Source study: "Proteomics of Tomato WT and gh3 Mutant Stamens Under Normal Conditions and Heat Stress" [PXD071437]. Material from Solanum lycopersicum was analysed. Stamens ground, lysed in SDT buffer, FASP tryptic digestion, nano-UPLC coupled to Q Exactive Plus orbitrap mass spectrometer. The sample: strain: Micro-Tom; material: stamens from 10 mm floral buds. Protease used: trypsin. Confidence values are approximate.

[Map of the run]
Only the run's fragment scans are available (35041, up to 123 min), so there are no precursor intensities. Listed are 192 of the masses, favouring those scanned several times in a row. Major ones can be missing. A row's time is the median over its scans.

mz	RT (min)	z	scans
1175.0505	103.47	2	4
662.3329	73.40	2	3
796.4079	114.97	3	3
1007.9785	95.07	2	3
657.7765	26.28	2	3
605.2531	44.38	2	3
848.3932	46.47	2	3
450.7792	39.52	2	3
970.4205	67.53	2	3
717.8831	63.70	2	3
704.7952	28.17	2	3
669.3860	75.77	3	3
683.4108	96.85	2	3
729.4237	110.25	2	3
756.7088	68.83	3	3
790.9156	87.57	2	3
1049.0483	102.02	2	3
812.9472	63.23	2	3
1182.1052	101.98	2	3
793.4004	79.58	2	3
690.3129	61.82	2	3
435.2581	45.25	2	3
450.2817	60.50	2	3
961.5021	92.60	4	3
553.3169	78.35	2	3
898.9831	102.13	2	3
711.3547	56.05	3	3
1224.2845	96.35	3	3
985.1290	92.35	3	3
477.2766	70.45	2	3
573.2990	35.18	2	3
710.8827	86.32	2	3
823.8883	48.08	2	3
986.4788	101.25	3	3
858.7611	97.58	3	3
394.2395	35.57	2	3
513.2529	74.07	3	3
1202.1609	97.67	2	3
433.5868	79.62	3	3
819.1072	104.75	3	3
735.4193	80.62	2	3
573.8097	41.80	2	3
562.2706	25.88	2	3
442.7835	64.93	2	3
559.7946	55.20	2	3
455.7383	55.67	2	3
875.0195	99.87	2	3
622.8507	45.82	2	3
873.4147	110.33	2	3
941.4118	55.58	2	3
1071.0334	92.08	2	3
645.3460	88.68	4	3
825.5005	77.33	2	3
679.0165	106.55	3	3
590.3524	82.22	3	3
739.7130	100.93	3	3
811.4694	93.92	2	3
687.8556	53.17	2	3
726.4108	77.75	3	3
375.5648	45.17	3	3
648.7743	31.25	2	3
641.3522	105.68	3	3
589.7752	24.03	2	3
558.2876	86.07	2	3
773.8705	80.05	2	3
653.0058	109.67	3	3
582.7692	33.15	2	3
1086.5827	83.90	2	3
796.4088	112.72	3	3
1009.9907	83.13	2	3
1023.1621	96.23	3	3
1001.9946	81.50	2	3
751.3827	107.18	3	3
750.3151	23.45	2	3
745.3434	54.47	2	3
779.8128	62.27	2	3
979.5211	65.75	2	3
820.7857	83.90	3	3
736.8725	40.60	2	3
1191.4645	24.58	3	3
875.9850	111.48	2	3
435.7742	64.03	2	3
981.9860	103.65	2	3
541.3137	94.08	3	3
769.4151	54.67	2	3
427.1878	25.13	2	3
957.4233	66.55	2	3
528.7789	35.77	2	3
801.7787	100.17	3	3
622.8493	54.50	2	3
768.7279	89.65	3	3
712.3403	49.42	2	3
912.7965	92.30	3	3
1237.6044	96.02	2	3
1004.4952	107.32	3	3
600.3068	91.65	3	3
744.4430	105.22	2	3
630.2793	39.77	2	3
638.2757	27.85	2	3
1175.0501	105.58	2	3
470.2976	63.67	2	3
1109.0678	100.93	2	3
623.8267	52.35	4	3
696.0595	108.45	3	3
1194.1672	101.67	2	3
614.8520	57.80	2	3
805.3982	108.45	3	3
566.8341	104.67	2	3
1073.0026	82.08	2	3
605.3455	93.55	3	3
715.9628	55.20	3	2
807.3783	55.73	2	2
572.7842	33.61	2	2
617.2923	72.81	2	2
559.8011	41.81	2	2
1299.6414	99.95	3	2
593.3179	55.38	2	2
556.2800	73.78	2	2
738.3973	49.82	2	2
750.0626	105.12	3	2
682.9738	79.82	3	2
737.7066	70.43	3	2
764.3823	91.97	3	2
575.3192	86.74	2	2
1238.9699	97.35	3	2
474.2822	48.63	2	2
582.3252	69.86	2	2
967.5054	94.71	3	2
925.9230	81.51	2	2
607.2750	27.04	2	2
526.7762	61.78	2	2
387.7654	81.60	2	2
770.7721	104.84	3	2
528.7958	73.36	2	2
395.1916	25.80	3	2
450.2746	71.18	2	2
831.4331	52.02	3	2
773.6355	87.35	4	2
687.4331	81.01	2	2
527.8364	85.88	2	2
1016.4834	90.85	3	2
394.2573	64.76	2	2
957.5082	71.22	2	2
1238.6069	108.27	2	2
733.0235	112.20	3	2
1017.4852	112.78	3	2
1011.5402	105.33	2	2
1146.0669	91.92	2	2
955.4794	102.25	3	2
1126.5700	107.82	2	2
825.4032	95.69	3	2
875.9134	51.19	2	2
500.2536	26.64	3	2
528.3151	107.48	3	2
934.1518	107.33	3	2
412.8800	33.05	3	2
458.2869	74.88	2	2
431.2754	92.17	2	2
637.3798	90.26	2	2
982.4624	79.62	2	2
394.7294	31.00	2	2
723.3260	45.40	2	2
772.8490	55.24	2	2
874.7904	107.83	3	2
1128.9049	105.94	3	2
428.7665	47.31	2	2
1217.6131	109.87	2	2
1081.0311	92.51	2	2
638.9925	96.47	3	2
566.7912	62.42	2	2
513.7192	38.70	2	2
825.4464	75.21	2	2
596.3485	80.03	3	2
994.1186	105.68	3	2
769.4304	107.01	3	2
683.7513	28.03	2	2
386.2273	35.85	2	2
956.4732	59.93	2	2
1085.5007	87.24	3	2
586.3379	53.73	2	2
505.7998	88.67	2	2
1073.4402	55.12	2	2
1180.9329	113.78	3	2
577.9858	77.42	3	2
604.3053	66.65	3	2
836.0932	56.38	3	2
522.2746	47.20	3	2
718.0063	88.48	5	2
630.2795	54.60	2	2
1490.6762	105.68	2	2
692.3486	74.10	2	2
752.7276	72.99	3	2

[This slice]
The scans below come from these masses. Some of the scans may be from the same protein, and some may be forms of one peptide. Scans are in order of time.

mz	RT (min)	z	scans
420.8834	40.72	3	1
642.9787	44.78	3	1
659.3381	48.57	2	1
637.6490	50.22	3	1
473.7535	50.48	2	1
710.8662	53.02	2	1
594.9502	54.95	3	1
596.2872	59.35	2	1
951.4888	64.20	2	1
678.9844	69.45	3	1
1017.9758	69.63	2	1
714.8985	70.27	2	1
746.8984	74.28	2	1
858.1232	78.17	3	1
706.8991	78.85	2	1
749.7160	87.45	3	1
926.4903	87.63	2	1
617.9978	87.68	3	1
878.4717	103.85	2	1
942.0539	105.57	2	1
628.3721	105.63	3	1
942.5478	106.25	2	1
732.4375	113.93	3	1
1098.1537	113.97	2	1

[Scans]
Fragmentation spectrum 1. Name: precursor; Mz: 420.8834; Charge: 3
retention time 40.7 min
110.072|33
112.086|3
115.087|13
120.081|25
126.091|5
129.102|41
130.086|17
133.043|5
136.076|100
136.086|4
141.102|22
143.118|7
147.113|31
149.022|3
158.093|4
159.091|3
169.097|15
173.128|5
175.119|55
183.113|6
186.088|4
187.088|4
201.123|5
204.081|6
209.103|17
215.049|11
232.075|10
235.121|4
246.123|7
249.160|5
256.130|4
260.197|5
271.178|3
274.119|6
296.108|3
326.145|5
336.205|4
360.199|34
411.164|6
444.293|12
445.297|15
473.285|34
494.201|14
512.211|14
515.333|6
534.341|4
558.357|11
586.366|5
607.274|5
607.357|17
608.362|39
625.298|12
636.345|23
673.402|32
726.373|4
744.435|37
Explained peaks: 175.119 (y1), 360.199 (y3), 473.285 (y4), 636.345 (y5), 209.103 (b2), 411.164 (b4), 512.211 (b5), 625.298 (b6), 158.093 (y1-NH3), 494.201 (b5-H2O), 607.274 (b6-H2O), 186.088 (GQ internal), 110.072 (immonium H), 112.086 (immonium R-NH3), 136.076 (immonium Y)
Candidates, best first:
  HASDTLYLGQR, 99%
Source protein: Lipoxygenase (A0A3Q7EN15)

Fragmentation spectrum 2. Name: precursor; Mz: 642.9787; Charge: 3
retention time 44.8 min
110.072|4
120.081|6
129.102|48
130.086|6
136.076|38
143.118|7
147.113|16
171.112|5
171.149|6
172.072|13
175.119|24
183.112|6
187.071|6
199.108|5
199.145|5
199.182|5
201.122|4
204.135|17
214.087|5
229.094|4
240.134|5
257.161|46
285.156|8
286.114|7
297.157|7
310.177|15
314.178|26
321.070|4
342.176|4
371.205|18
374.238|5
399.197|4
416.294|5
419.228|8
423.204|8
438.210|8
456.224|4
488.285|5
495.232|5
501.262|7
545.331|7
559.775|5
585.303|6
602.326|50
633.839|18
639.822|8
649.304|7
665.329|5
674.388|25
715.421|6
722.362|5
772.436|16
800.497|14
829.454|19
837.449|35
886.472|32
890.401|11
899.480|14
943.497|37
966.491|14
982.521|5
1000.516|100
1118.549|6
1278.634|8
Explained peaks: 175.119 (y1), 416.294 (y3), 674.388 (y5), 837.449 (y6), 419.228 (y6(2+)), 966.491 (y7), 1278.634 (y11), 639.822 (y11(2+)), 423.204 (b3), 649.304 (b5), 890.401 (b8), 585.303 (b5-CH4SO), 120.081 (immonium F), 136.076 (immonium Y)
Candidates, best first:
  KFM(ox)PEPGSAEYEELKR, 99%
Source protein: Lipoxygenase (A0A3Q7EN15)

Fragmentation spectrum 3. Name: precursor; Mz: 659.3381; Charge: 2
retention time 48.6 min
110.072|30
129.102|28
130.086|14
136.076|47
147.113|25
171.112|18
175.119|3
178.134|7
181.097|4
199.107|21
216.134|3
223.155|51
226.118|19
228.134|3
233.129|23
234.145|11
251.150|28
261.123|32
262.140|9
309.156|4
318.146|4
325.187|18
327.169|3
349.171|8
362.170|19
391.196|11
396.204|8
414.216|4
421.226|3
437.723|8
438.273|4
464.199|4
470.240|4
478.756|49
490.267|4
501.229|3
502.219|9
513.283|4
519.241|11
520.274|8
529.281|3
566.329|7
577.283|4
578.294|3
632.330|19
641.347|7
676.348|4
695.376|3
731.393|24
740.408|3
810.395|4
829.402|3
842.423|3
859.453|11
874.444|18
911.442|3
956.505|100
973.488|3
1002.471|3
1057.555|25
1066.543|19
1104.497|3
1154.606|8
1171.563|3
Explained peaks: 147.113 (y1), 262.140 (y2), 519.241 (y4), 632.330 (y5), 731.393 (y6), 859.453 (y7), 956.505 (y8), 478.756 (y8(2+)), 1057.555 (y9), 529.281 (y9(2+)), 1154.606 (y10), 261.123 (b2), 362.170 (b3), 1171.563 (b10), 129.102 (y1-H2O), 130.086 (y1-NH3), 501.229 (y4-H2O), 502.219 (y4-NH3), 842.423 (y7-NH3), 421.226 (y7-H2O(2+)), 470.240 (y8-NH3(2+)), 520.274 (y9-H2O(2+)), 233.129 (a2), 171.112 (PT-CO internal), 181.097 (PT-H2O internal), 199.107 (PT internal), 226.118 (PQ internal), 228.134 (QV internal), 309.156 (TPQ-H2O internal), 325.187 (PQV internal), 327.169 (TPQ internal), 438.273 (PQVI internal), 566.329 (PQVIQ internal), 695.376 (PQVIQE internal), 136.076 (immonium Y)
Candidates, best first:
  YPTPQVIQEDK, 99%
Source protein: Lipoxygenase (A0A3Q7EN15)

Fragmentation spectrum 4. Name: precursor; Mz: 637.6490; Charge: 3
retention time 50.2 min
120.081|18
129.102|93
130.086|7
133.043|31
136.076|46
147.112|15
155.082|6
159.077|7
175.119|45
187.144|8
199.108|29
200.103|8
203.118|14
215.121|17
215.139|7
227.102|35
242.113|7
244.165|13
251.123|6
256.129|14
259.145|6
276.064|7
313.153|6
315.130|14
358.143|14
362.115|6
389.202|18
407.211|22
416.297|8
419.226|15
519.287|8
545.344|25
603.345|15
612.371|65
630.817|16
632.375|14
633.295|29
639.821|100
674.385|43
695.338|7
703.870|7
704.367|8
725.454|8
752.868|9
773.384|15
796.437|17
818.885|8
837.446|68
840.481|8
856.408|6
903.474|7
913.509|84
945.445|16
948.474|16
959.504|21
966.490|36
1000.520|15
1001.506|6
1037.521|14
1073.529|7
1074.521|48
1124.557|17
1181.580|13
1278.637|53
Against scan 2, this peptide measures about 15.99 Da lighter. Recurring here: that scan's y1, y3, y5, y6, y6(2+), y7, y11 and y11(2+). Moved by the same mass: scan 2's b3 to 407.211.
Explained peaks: 175.119 (y1), 416.297 (y3), 545.344 (y4), 674.385 (y5), 837.446 (y6), 419.226 (y6(2+)), 966.490 (y7), 1037.521 (y8), 1124.557 (y9), 1181.580 (y10), 1278.637 (y11), 639.821 (y11(2+)), 752.868 (y13(2+)), 407.211 (b3), 945.445 (b9), 948.474 (y7-H2O), 630.817 (y11-H2O(2+)), 695.338 (y12-H2O(2+)), 259.145 (b2-NH3), 389.202 (b3-H2O), 856.408 (b8-H2O), 155.082 (PG internal), 159.077 (SA internal), 199.108 (PE-CO internal), 227.102 (PE internal), 242.113 (PGS internal), 313.153 (PGSA internal), 358.143 (MPE internal), 120.081 (immonium F), 136.076 (immonium Y)
Candidates, best first:
  KFMPEPGSAEYEELKR, 99%
Source protein: Lipoxygenase (A0A3Q7EN15)

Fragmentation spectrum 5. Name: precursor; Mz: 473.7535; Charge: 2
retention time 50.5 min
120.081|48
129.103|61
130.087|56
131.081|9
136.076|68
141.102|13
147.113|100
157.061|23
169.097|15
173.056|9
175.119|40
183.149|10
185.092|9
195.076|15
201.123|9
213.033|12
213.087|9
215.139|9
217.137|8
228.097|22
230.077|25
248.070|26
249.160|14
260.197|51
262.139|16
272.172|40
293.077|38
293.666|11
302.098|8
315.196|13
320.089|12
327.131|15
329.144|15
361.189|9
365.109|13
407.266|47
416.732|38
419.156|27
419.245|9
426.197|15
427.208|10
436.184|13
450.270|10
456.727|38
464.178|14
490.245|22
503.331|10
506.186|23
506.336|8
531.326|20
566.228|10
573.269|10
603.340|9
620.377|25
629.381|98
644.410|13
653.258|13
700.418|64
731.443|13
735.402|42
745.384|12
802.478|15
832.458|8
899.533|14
Explained peaks: 147.113 (y1), 260.197 (y2), 407.266 (y3), 506.336 (y4), 620.377 (y5), 735.402 (y6), 832.458 (y7), 416.732 (y7(2+)), 327.131 (b3), 129.103 (y1-H2O), 130.087 (y1-NH3), 195.076 (b2-NH3), 329.144 (DNV internal), 361.189 (NVF internal), 426.197 (PDNV internal), 573.269 (PDNVF internal), 120.081 (immonium F)
Candidates, best first:
  NPDNVFLK, 99%
Source protein: Lipoxygenase (A0A3Q7EN15)
Further peaks fit a co-eluting peptide: YLDEPALDTVKR, charge 3, m/z 473.92; its peaks: 175.119 (y1), 503.331 (y4), 731.443 (y6), 802.478 (y7), 899.533 (y8)

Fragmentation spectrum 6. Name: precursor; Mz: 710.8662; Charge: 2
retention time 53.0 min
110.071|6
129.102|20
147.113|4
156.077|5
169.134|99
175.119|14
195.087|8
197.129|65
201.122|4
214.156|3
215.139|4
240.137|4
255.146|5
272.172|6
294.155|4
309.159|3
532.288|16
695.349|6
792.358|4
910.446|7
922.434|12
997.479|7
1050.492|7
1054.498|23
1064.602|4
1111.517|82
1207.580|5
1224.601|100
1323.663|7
Explained peaks: 175.119 (y1), 272.172 (y2), 532.288 (y4), 695.349 (y5), 910.446 (y7), 997.479 (y8), 1054.498 (y9), 1111.517 (y10), 1224.601 (y11), 1323.663 (y12), 197.129 (b2), 255.146 (y2-NH3), 1207.580 (y11-NH3), 169.134 (a2)
Candidates, best first:
  PVLGGSSQYPYPR, 99%
Source protein: Lipoxygenase (A0A3Q7EN15)

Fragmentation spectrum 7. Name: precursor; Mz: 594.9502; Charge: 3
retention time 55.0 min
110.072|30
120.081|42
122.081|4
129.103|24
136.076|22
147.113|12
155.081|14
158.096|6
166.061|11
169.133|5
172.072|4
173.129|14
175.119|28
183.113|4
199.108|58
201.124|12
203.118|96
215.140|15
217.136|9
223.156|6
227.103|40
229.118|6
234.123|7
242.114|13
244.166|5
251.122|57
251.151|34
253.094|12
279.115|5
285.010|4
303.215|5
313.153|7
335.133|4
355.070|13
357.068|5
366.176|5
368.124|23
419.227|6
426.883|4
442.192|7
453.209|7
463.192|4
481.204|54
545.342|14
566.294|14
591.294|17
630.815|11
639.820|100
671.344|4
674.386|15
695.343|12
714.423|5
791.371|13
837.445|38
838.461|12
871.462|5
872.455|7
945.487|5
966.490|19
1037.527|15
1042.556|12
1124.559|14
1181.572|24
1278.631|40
Relative to scan 4, the neutral mass is about 128.10 Da lighter. Shared peaks include scan 4's y6, y6(2+), y7, y8, y9, y10, y11 and y11(2+). Shifted by that mass: scan 4's b3 to 279.115 (b2 here).
Explained peaks: 175.119 (y1), 303.215 (y2), 545.342 (y4), 674.386 (y5), 837.445 (y6), 419.227 (y6(2+)), 966.490 (y7), 1037.527 (y8), 1124.559 (y9), 1181.572 (y10), 591.294 (y10(2+)), 1278.631 (y11), 639.820 (y11(2+)), 279.115 (b2), 630.815 (y11-H2O(2+)), 695.343 (y12-H2O(2+)), 251.122 (a2), 155.081 (PG internal), 199.108 (PE-CO internal), 227.103 (PE internal), 242.114 (PGS internal), 313.153 (PGSA internal), 442.192 (PGSAE internal), 120.081 (immonium F), 136.076 (immonium Y)
Candidates, best first:
  FMPEPGSAEYEELKR, 99%
Source protein: Lipoxygenase (A0A3Q7EN15)

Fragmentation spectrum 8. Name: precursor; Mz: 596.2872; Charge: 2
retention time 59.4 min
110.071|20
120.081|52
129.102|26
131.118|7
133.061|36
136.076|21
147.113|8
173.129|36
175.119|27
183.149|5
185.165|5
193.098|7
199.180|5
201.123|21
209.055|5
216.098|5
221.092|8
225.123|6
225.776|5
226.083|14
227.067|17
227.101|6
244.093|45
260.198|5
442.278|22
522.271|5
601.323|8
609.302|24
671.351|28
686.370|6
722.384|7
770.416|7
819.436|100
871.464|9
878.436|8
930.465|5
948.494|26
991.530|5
Explained peaks: 175.119 (y1), 522.271 (y4), 609.302 (y5), 722.384 (y6), 819.436 (y7), 244.093 (b2), 930.465 (y8-H2O), 226.083 (b2-H2O), 227.067 (b2-NH3), 216.098 (a2), 173.129 (LS-CO internal), 201.123 (LS internal), 227.101 (EP internal), 120.081 (immonium F)
Candidates, best first:
  DQEPLSAFER, 99%
Source protein: Lipoxygenase (A0A3Q7EN15)

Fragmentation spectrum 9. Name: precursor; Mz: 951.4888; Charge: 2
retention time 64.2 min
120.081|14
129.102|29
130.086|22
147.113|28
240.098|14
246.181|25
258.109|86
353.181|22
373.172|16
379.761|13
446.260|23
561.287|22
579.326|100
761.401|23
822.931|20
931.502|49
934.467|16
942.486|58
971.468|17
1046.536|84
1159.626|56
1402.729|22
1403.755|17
Explained peaks: 147.113 (y1), 246.181 (y2), 446.260 (y4), 561.287 (y5), 761.401 (y7), 931.502 (y9), 1046.536 (y10), 1159.626 (y11), 1402.729 (y13), 822.931 (y15(2+)), 258.109 (b2), 971.468 (b8), 129.102 (y1-H2O), 130.086 (y1-NH3), 240.098 (b2-H2O), 353.181 (b3-H2O), 942.486 (precursor-H2O(2+)), 373.172 (EDK internal)
Candidates, best first:
  EQIEDKLDGLTVDEAVK, 99%
Source protein: Lipoxygenase (A0A3Q7EN15)

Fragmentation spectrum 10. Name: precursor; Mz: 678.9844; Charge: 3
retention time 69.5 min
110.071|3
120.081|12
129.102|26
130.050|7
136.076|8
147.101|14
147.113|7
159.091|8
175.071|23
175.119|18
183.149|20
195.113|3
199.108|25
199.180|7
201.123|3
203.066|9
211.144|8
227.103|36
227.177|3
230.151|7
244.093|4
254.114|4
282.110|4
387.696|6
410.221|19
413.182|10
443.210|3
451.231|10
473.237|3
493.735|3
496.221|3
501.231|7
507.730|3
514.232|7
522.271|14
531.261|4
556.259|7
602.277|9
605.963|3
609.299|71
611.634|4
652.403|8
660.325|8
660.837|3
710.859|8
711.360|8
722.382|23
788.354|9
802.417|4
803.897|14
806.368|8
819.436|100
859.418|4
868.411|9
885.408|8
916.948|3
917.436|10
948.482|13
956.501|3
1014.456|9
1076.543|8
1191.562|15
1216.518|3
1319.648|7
Against scan 8, this peptide measures about 843.37 Da heavier. Shared peaks include scan 8's y1, y4, y5, y6 and y7.
Explained peaks: 175.119 (y1), 451.231 (y3), 522.271 (y4), 609.299 (y5), 722.382 (y6), 819.436 (y7), 410.221 (y7(2+)), 948.482 (y8), 1076.543 (y9), 1191.562 (y10), 1319.648 (y11), 660.325 (y11(2+)), 710.859 (y12(2+)), 803.897 (y13(2+)), 868.411 (y14(2+)), 916.948 (y15(2+)), 611.634 (y15(3+)), 203.066 (b2), 1216.518 (b10), 802.417 (y7-NH3), 859.418 (y14-H2O(2+)), 282.110 (b3-H2O), 175.071 (a2), 183.149 (PL-CO internal), 199.108 (PE-CO internal), 201.123 (LS internal), 211.144 (PL internal), 227.103 (PE internal), 230.151 (TK internal), 244.093 (DQ internal), 413.182 (PEW internal), 473.237 (TKDQ internal), 501.231 (KDQE internal), 514.232 (PEWT internal), 531.261 (WTKD internal), 120.081 (immonium F), 159.091 (immonium W), 711.360 (y12(2+) 13C)
Candidates, best first:
  DSPEWTKDQEPLSAFER, 99%
Source protein: Lipoxygenase (A0A3Q7EN15)

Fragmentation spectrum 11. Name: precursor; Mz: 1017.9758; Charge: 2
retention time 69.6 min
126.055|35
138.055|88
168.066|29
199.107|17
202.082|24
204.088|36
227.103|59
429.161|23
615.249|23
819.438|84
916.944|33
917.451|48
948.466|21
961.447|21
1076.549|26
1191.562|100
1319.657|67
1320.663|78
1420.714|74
The same neutral mass as scan 10, in a different charge state and at about the same time. The peaks in common include scan 10's y7, y8, y9, y10, y11 and y15(2+).
Explained peaks: 819.438 (y7), 948.466 (y8), 1076.549 (y9), 1191.562 (y10), 1319.657 (y11), 1420.714 (y12), 916.944 (y15(2+)), 429.161 (b4), 615.249 (b5), 199.107 (PE-CO internal), 227.103 (PE internal), 917.451 (y15(2+) 13C), 1320.663 (y11 13C)
Candidates, best first:
  DSPEWTKDQEPLSAFER, 99%
Source protein: Lipoxygenase (A0A3Q7EN15)

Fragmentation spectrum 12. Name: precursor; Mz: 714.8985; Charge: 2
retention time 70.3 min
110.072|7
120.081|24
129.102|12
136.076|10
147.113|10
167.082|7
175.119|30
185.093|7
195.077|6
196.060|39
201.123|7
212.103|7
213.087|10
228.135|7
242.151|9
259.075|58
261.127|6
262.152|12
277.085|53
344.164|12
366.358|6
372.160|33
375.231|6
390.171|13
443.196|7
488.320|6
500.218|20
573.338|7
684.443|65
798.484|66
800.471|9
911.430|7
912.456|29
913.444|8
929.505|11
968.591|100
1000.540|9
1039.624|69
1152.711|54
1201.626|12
Explained peaks: 175.119 (y1), 262.152 (y2), 375.231 (y3), 488.320 (y4), 684.443 (y6), 798.484 (y7), 968.591 (y9), 1039.624 (y10), 1152.711 (y11), 277.085 (b2), 390.171 (b3), 213.087 (b2-CH4SO), 259.075 (b2-H2O), 372.160 (b3-H2O), 443.196 (b4-H2O), 500.218 (b5-H2O), 201.123 (IS internal), 212.103 (NP internal), 228.135 (IN internal), 242.151 (LAG internal), 261.127 (M(ox)L internal)
Candidates, best first:
  EM(ox)LAGINPVIISR, 99%
Source protein: Lipoxygenase (A0A3Q7EN15)

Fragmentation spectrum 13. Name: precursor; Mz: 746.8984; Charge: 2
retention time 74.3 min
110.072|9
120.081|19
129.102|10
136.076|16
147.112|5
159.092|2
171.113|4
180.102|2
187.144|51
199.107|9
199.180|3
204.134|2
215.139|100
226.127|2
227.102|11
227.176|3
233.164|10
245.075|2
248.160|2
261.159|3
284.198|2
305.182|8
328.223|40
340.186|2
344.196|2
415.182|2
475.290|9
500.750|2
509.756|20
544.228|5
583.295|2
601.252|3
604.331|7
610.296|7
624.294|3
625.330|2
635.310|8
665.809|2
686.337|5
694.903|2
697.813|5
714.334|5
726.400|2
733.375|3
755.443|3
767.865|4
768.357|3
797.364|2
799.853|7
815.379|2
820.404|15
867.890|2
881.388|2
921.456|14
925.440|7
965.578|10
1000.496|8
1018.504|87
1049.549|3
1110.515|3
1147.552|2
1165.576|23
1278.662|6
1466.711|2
Explained peaks: 147.112 (y1), 204.134 (y2), 305.182 (y3), 604.331 (y6), 733.375 (y7), 820.404 (y8), 921.456 (y9), 509.756 (y10(2+)), 1165.576 (y11), 583.295 (y11(2+)), 1278.662 (y12), 215.139 (b2), 328.223 (b3), 475.290 (b4), 1018.504 (b9), 129.102 (y1-H2O), 500.750 (y10-H2O(2+)), 1147.552 (y11-H2O), 1000.496 (b9-H2O), 187.144 (a2), 171.113 (GL internal), 199.107 (PT internal), 199.180 (LL-CO internal), 227.176 (LL internal), 233.164 (LF-CO internal), 261.159 (LF internal), 415.182 (PTSE internal), 544.228 (PTSEE internal), 120.081 (immonium F)
Candidates, best first:
  TLLFPTSEEGLTGK, 99%
Source protein: Lipoxygenase (A0A3Q7EN15)

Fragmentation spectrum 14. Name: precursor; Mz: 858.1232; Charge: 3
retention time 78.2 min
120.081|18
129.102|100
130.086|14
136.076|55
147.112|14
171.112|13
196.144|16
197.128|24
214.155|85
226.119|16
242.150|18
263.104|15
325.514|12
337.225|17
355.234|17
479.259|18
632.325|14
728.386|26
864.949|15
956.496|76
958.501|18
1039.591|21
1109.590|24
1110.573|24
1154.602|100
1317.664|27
Relative to scan 3, this peptide measures about 1254.69 Da heavier. Shared peaks include that scan's y1, y5, y8 and y10.
Explained peaks: 147.112 (y1), 632.325 (y5), 956.496 (y8), 1154.602 (y10), 1317.664 (y11), 242.150 (b2), 355.234 (b3), 129.102 (y1-H2O), 130.086 (y1-NH3), 337.225 (b3-H2O), 1109.590 (b11-H2O), 1110.573 (b11-NH3), 214.155 (a2), 171.112 (GL internal), 226.119 (PQ internal), 136.076 (immonium Y)
Candidates, best first:
  QLLSTDGEGLLKYPTPQVIQEDK, 90%
Source protein: Lipoxygenase (A0A3Q7EN15)

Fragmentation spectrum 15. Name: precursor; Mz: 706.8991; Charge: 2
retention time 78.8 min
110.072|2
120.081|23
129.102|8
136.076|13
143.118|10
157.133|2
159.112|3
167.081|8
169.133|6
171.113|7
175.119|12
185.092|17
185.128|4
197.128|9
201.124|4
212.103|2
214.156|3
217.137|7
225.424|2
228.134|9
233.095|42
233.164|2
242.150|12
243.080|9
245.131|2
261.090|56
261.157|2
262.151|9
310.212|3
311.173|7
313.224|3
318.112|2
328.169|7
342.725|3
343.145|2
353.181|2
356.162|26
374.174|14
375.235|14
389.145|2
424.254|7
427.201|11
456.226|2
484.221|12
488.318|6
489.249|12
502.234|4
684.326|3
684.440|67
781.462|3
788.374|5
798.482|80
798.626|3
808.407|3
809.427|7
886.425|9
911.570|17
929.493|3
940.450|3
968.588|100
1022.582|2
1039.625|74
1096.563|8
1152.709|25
Against scan 12, the neutral mass is about 16.00 Da lighter. The peaks in common include scan 12's y2, y3, y4, y6, y7, y9, y10 and y11. Shifted by that mass: that scan's b2 to 261.090, b3 to 374.174.
Explained peaks: 175.119 (y1), 262.151 (y2), 375.235 (y3), 488.318 (y4), 684.440 (y6), 342.725 (y6(2+)), 798.482 (y7), 911.570 (y8), 968.588 (y9), 1039.625 (y10), 1152.709 (y11), 261.090 (b2), 374.174 (b3), 502.234 (b5), 781.462 (y7-NH3), 243.080 (b2-H2O), 356.162 (b3-H2O), 427.201 (b4-H2O), 484.221 (b5-H2O), 808.407 (b8-H2O), 233.095 (a2), 143.118 (GI-CO internal), 157.133 (LA-CO internal), 169.133 (PV-CO internal), 171.113 (GI internal), 185.128 (LA internal), 197.128 (PV internal), 201.124 (IS internal), 212.103 (NP internal), 217.137 (ML-CO internal), 228.134 (IN internal), 242.150 (LAG internal), 245.131 (ML internal), 310.212 (PVI internal), 311.173 (NPV internal), 424.254 (INPV internal)
Candidates, best first:
  EMLAGINPVIISR, 99%
Source protein: Lipoxygenase (A0A3Q7EN15)

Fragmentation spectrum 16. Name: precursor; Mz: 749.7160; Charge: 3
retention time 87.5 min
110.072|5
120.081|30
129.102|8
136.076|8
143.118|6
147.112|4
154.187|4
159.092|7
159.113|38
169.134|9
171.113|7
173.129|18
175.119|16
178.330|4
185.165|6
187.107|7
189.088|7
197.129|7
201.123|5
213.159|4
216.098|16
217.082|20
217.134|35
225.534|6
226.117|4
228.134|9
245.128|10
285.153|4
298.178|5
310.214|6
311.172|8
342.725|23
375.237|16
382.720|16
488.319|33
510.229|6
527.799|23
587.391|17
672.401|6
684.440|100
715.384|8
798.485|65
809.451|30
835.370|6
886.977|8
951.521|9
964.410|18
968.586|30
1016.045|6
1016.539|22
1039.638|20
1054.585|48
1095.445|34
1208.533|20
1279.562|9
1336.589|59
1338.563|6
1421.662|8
Relative to scan 15, the neutral mass is about 834.34 Da heavier. The peaks in common include that scan's y1, y3, y4, y6, y6(2+), y7, y9 and y10. Moved by the same mass: that scan's b2 to 1095.445 (b9 here), b3 to 1208.533 (b10 here), b5 to 1336.589 (b12 here).
Explained peaks: 175.119 (y1), 375.237 (y3), 488.319 (y4), 587.391 (y5), 684.440 (y6), 342.725 (y6(2+)), 798.485 (y7), 968.586 (y9), 1039.638 (y10), 951.521 (y17(2+)), 1016.045 (y18(2+)), 217.082 (b2), 835.370 (b7), 964.410 (b8), 1095.445 (b9), 1208.533 (b10), 1279.562 (b11), 1336.589 (b12), 245.128 (y2-NH3), 189.088 (a2), 143.118 (GI-CO internal), 169.134 (PV-CO internal), 171.113 (GI internal), 173.129 (IS-CO internal), 185.165 (VI-CO internal), 197.129 (PV internal), 201.123 (IS internal), 213.159 (VI internal), 228.134 (IN internal), 310.214 (PVI internal), 311.172 (NPV internal), 120.081 (immonium F)
Candidates, best first:
  TDEEFGREMLAGINPVIISR, 99%
Source protein: Lipoxygenase (A0A3Q7EN15)

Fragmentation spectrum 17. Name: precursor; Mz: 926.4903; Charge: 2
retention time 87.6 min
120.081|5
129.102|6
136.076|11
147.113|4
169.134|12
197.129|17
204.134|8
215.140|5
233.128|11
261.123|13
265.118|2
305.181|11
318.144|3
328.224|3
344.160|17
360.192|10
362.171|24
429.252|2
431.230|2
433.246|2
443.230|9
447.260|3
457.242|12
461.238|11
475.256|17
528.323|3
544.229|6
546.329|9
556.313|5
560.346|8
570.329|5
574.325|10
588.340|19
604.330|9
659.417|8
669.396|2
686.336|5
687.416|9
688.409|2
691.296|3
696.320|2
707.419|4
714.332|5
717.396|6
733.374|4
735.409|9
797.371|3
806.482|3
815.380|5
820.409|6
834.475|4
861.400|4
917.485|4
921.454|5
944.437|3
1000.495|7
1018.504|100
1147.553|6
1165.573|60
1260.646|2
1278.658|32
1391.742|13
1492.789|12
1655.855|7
Compared with scan 13, the neutral mass is about 359.18 Da heavier. The peaks in common include that scan's y2, y3, y6, y7, y8, y9, y11 and y12. Moved by the same mass: that scan's b2 to 574.325 (b5 here), b4 to 834.475 (b7 here).
Explained peaks: 147.113 (y1), 204.134 (y2), 305.181 (y3), 604.330 (y6), 733.374 (y7), 820.409 (y8), 921.454 (y9), 1018.504 (y10), 1165.573 (y11), 1278.658 (y12), 1391.742 (y13), 1492.789 (y14), 1655.855 (y15), 197.129 (b2), 360.192 (b3), 461.238 (b4), 574.325 (b5), 834.475 (b7), 129.102 (y1-H2O), 1000.495 (y10-H2O), 1147.553 (y11-H2O), 1260.646 (y12-H2O), 443.230 (b4-H2O), 556.313 (b5-H2O), 669.396 (b6-H2O), 169.134 (a2), 433.246 (a4), 546.329 (a5), 806.482 (a7), 917.485 (precursor-H2O(2+)), 215.140 (TL internal), 233.128 (PY-CO internal), 261.123 (PY internal), 265.118 (YT internal), 328.224 (TLL internal), 344.160 (PYT-H2O internal), 362.171 (PYT internal), 475.256 (PYTL internal), 544.229 (PTSEE internal), 588.340 (PYTLL internal), 735.409 (PYTLLF internal), 120.081 (immonium F), 136.076 (immonium Y)
Candidates, best first:
  VPYTLLFPTSEEGLTGK, 99%
Source protein: Lipoxygenase (A0A3Q7EN15)

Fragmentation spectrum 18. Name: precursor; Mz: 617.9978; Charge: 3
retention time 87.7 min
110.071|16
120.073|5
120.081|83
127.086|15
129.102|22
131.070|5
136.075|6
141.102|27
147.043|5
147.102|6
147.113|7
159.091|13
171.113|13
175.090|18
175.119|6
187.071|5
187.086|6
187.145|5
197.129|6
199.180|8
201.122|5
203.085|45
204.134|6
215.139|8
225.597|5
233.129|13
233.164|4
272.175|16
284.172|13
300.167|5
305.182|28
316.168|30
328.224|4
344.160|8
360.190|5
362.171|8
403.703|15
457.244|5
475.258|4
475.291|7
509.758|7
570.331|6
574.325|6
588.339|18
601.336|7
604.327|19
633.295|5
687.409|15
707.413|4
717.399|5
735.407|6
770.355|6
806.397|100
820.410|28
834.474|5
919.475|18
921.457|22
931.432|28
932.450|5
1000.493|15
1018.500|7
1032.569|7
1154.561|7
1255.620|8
The same neutral mass as scan 17, in a different charge state and at about the same time. Recurring here: scan 17's b7, y1, y2, y3, y6, y8, y9 and y10.
Explained peaks: 147.113 (y1), 204.134 (y2), 305.182 (y3), 475.291 (y5), 604.327 (y6), 820.410 (y8), 921.457 (y9), 1018.500 (y10), 509.758 (y10(2+)), 197.129 (b2), 360.190 (b3), 574.325 (b5), 687.409 (b6), 834.474 (b7), 1032.569 (b9), 129.102 (y1-H2O), 201.122 (y4-NH3(2+)), 1000.493 (y10-H2O), 328.224 (TLL internal), 344.160 (PYT-H2O internal), 362.171 (PYT internal), 475.258 (PYTL internal), 588.339 (PYTLL internal), 735.407 (PYTLLF internal), 120.081 (immonium F), 136.075 (immonium Y)
Candidates, best first:
  VPYTLLFPTSEEGLTGK, 99%
Source protein: Lipoxygenase (A0A3Q7EN15)

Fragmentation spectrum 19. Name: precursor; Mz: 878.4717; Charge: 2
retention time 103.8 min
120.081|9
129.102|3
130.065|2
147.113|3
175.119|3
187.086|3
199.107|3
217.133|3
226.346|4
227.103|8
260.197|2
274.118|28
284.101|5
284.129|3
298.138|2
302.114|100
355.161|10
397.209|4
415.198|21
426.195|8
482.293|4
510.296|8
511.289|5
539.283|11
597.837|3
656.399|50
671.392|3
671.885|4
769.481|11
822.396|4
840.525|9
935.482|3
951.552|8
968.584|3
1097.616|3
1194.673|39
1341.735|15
Explained peaks: 147.113 (y1), 260.197 (y2), 656.399 (y6), 769.481 (y7), 840.525 (y8), 968.584 (y9), 1097.616 (y10), 1194.673 (y11), 597.837 (y11(2+)), 1341.735 (y12), 302.114 (b2), 415.198 (b3), 129.102 (y1-H2O), 951.552 (y9-NH3), 284.101 (b2-H2O), 274.118 (a2), 199.107 (PE-CO internal), 227.103 (PE internal), 355.161 (PEQ internal), 397.209 (LPAD internal), 426.195 (PEQA internal), 510.296 (PADLI internal), 539.283 (PEQAL internal), 120.081 (immonium F)
Candidates, best first:
  DWIFPEQALPADLIK, 99%
Source protein: Lipoxygenase (A0A3Q7EN15)

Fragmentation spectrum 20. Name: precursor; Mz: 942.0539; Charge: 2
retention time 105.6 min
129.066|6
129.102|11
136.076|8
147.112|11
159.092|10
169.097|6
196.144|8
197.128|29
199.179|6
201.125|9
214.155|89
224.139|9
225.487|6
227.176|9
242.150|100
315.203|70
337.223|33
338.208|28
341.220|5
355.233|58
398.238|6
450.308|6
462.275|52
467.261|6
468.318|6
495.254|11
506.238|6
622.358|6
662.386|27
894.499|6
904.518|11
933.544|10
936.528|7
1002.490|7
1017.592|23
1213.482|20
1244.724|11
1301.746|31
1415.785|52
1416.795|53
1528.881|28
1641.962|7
Explained peaks: 147.112 (y1), 315.203 (y3), 462.275 (y4), 662.386 (y6), 904.518 (y8), 1017.592 (y9), 1244.724 (y12), 1301.746 (y13), 1415.785 (y14), 1528.881 (y15), 1641.962 (y16), 242.150 (b2), 355.233 (b3), 468.318 (b4), 129.102 (y1-H2O), 201.125 (y2-NH3), 224.139 (b2-H2O), 337.223 (b3-H2O), 338.208 (b3-NH3), 450.308 (b4-H2O), 622.358 (b6-NH3), 214.155 (a2), 933.544 (precursor-NH3(2+)), 169.097 (PA internal), 199.179 (IL-CO internal), 227.176 (IL internal), 341.220 (LIN internal), 398.238 (LING internal), 1416.795 (y14 13C)
Candidates, best first:
  QILINGGGLLELTVFPAK, 99%
Source protein: Lipoxygenase (A0A3Q7EN15)

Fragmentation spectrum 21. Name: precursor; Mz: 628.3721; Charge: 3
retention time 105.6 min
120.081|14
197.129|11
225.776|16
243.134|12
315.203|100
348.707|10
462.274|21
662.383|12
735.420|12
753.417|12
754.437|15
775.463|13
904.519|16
The same neutral mass as scan 20, in a different charge state and at about the same time. Recurring here: scan 20's y3, y4, y6 and y8.
Explained peaks: 315.203 (y3), 462.274 (y4), 662.383 (y6), 775.463 (y7), 904.519 (y8), 753.417 (b8), 735.420 (b8-H2O), 243.134 (LE internal), 120.081 (immonium F)
Candidates, best first:
  QILINGGGLLELTVFPAK, 90%
Source protein: Lipoxygenase (A0A3Q7EN15)

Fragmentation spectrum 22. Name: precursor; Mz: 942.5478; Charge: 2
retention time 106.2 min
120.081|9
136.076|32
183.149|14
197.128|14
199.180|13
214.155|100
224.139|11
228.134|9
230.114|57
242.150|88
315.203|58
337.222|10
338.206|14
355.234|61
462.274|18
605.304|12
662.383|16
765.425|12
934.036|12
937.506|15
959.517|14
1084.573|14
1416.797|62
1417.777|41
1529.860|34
Compared with scan 21, the neutral mass is about 0.99 Da heavier. Recurring here: that scan's y3, y4 and y6.
Explained peaks: 315.203 (y3), 462.274 (y4), 662.383 (y6), 1416.797 (y14), 1529.860 (y15), 765.425 (y15(2+)), 242.150 (b2), 355.234 (b3), 224.139 (b2-H2O), 337.222 (b3-H2O), 338.206 (b3-NH3), 214.155 (a2), 934.036 (precursor-NH3(2+)), 228.134 (GGL internal), 120.081 (immonium F)
Candidates, best first:
  QILIN(deam)GGGLLELTVFPAK, 85%
  other, 15%
Source protein: Lipoxygenase (A0A3Q7EN15)

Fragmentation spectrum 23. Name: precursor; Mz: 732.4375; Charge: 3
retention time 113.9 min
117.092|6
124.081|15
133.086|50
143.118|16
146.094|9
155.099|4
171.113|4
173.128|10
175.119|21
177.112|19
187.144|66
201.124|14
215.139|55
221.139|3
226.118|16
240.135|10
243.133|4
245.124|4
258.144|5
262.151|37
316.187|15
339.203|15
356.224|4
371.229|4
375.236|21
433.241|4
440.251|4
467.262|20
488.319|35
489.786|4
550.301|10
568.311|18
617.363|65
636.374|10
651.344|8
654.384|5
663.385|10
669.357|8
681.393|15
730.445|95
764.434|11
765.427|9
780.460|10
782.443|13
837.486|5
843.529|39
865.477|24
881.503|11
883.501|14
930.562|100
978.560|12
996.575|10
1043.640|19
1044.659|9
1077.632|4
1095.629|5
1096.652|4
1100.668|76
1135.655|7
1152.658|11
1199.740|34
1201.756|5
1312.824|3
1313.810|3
Explained peaks: 175.119 (y1), 262.151 (y2), 375.236 (y3), 488.319 (y4), 617.363 (y5), 730.445 (y6), 843.529 (y7), 930.562 (y8), 1043.640 (y9), 1100.668 (y10), 1199.740 (y11), 1312.824 (y12), 215.139 (b2), 316.187 (b3), 654.384 (b6), 782.443 (b7), 883.501 (b8), 996.575 (b9), 1095.629 (b10), 1152.658 (b11), 245.124 (y2-NH3), 636.374 (b6-H2O), 764.434 (b7-H2O), 865.477 (b8-H2O), 978.560 (b9-H2O), 1077.632 (b10-H2O), 187.144 (a2), 143.118 (GI-CO internal), 171.113 (GI internal), 173.128 (IS-CO internal), 201.124 (IS internal), 226.118 (PQ internal), 240.135 (GIS-H2O internal), 243.133 (IE internal), 258.144 (GIS internal), 339.203 (PQL internal), 371.229 (TLVG internal), 440.251 (ITPQ internal), 467.262 (PQLQ internal), 568.311 (PQLQT internal), 681.393 (PQLQTL internal)
Candidates, best first:
  TITPQLQTLVGISLIELLSR, 99%
Source protein: Lipoxygenase (A0A3Q7EN15)

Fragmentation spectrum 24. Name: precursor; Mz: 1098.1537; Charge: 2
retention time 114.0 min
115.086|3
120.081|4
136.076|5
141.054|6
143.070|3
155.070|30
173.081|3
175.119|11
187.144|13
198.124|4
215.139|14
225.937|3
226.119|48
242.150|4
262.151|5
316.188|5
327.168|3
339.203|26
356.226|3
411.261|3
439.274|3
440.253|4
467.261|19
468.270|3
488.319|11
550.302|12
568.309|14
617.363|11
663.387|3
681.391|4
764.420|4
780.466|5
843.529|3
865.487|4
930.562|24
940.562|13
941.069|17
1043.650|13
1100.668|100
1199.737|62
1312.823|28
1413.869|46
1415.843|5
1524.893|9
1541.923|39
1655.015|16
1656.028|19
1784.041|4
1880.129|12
Same neutral mass as scan 23, at another charge and at about the same time. Recurring here: that scan's y4, y5, y7, y8, y9, y10, y11 and y12.
Explained peaks: 175.119 (y1), 262.151 (y2), 488.319 (y4), 617.363 (y5), 843.529 (y7), 930.562 (y8), 1043.650 (y9), 1100.668 (y10), 1199.737 (y11), 1312.823 (y12), 1413.869 (y13), 1541.923 (y14), 1655.015 (y15), 1880.129 (y17), 940.562 (y17(2+)), 215.139 (b2), 316.188 (b3), 1524.893 (y14-NH3), 187.144 (a2), 198.124 (PQ-CO internal), 226.119 (PQ internal), 242.150 (QL internal), 327.168 (TPQ internal), 339.203 (PQL internal), 440.253 (ITPQ internal), 467.261 (PQLQ internal), 568.309 (PQLQT internal), 681.391 (PQLQTL internal), 941.069 (y17(2+) 13C), 1656.028 (y15 13C)
Candidates, best first:
  TITPQLQTLVGISLIELLSR, 99%
Source protein: Lipoxygenase (A0A3Q7EN15)

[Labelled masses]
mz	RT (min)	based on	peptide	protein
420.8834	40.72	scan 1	HASDTLYLGQR	Lipoxygenase (A0A3Q7EN15)
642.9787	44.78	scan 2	KFM(ox)PEPGSAEYEELKR	Lipoxygenase (A0A3Q7EN15)
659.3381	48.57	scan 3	YPTPQVIQEDK	Lipoxygenase (A0A3Q7EN15)
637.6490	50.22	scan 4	KFMPEPGSAEYEELKR	Lipoxygenase (A0A3Q7EN15)
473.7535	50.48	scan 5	NPDNVFLK	Lipoxygenase (A0A3Q7EN15)
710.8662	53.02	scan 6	PVLGGSSQYPYPR	Lipoxygenase (A0A3Q7EN15)
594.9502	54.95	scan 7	FMPEPGSAEYEELKR	Lipoxygenase (A0A3Q7EN15)
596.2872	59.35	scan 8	DQEPLSAFER	Lipoxygenase (A0A3Q7EN15)
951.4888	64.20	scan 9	EQIEDKLDGLTVDEAVK	Lipoxygenase (A0A3Q7EN15)
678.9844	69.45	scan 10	DSPEWTKDQEPLSAFER	Lipoxygenase (A0A3Q7EN15)
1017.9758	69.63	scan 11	DSPEWTKDQEPLSAFER	Lipoxygenase (A0A3Q7EN15)
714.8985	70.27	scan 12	EM(ox)LAGINPVIISR	Lipoxygenase (A0A3Q7EN15)
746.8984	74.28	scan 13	TLLFPTSEEGLTGK	Lipoxygenase (A0A3Q7EN15)
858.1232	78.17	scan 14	QLLSTDGEGLLKYPTPQVIQEDK	Lipoxygenase (A0A3Q7EN15)
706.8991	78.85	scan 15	EMLAGINPVIISR	Lipoxygenase (A0A3Q7EN15)
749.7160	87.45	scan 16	TDEEFGREMLAGINPVIISR	Lipoxygenase (A0A3Q7EN15)
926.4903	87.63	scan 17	VPYTLLFPTSEEGLTGK	Lipoxygenase (A0A3Q7EN15)
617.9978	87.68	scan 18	VPYTLLFPTSEEGLTGK	Lipoxygenase (A0A3Q7EN15)
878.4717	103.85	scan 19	DWIFPEQALPADLIK	Lipoxygenase (A0A3Q7EN15)
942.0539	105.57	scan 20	QILINGGGLLELTVFPAK	Lipoxygenase (A0A3Q7EN15)
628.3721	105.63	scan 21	QILINGGGLLELTVFPAK	Lipoxygenase (A0A3Q7EN15)
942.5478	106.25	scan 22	QILIN(deam)GGGLLELTVFPAK	Lipoxygenase (A0A3Q7EN15)
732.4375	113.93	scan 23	TITPQLQTLVGISLIELLSR	Lipoxygenase (A0A3Q7EN15)
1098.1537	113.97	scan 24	TITPQLQTLVGISLIELLSR	Lipoxygenase (A0A3Q7EN15)

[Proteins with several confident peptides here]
- Scans 1, 2, 3, 4, 5, 6, 7, 8, 9, 10, 11, 12, 13, 14, 15, 16, 17, 18, 19, 20, 21, 22, 23 and 24: 17 peptides of Lipoxygenase (A0A3Q7EN15). These scans cover residues 777-789, 895-917, 922-941, 966-982, 1126-1143, 1155-1169, 1295-1366 and 1397-1413 of its 1520 residues.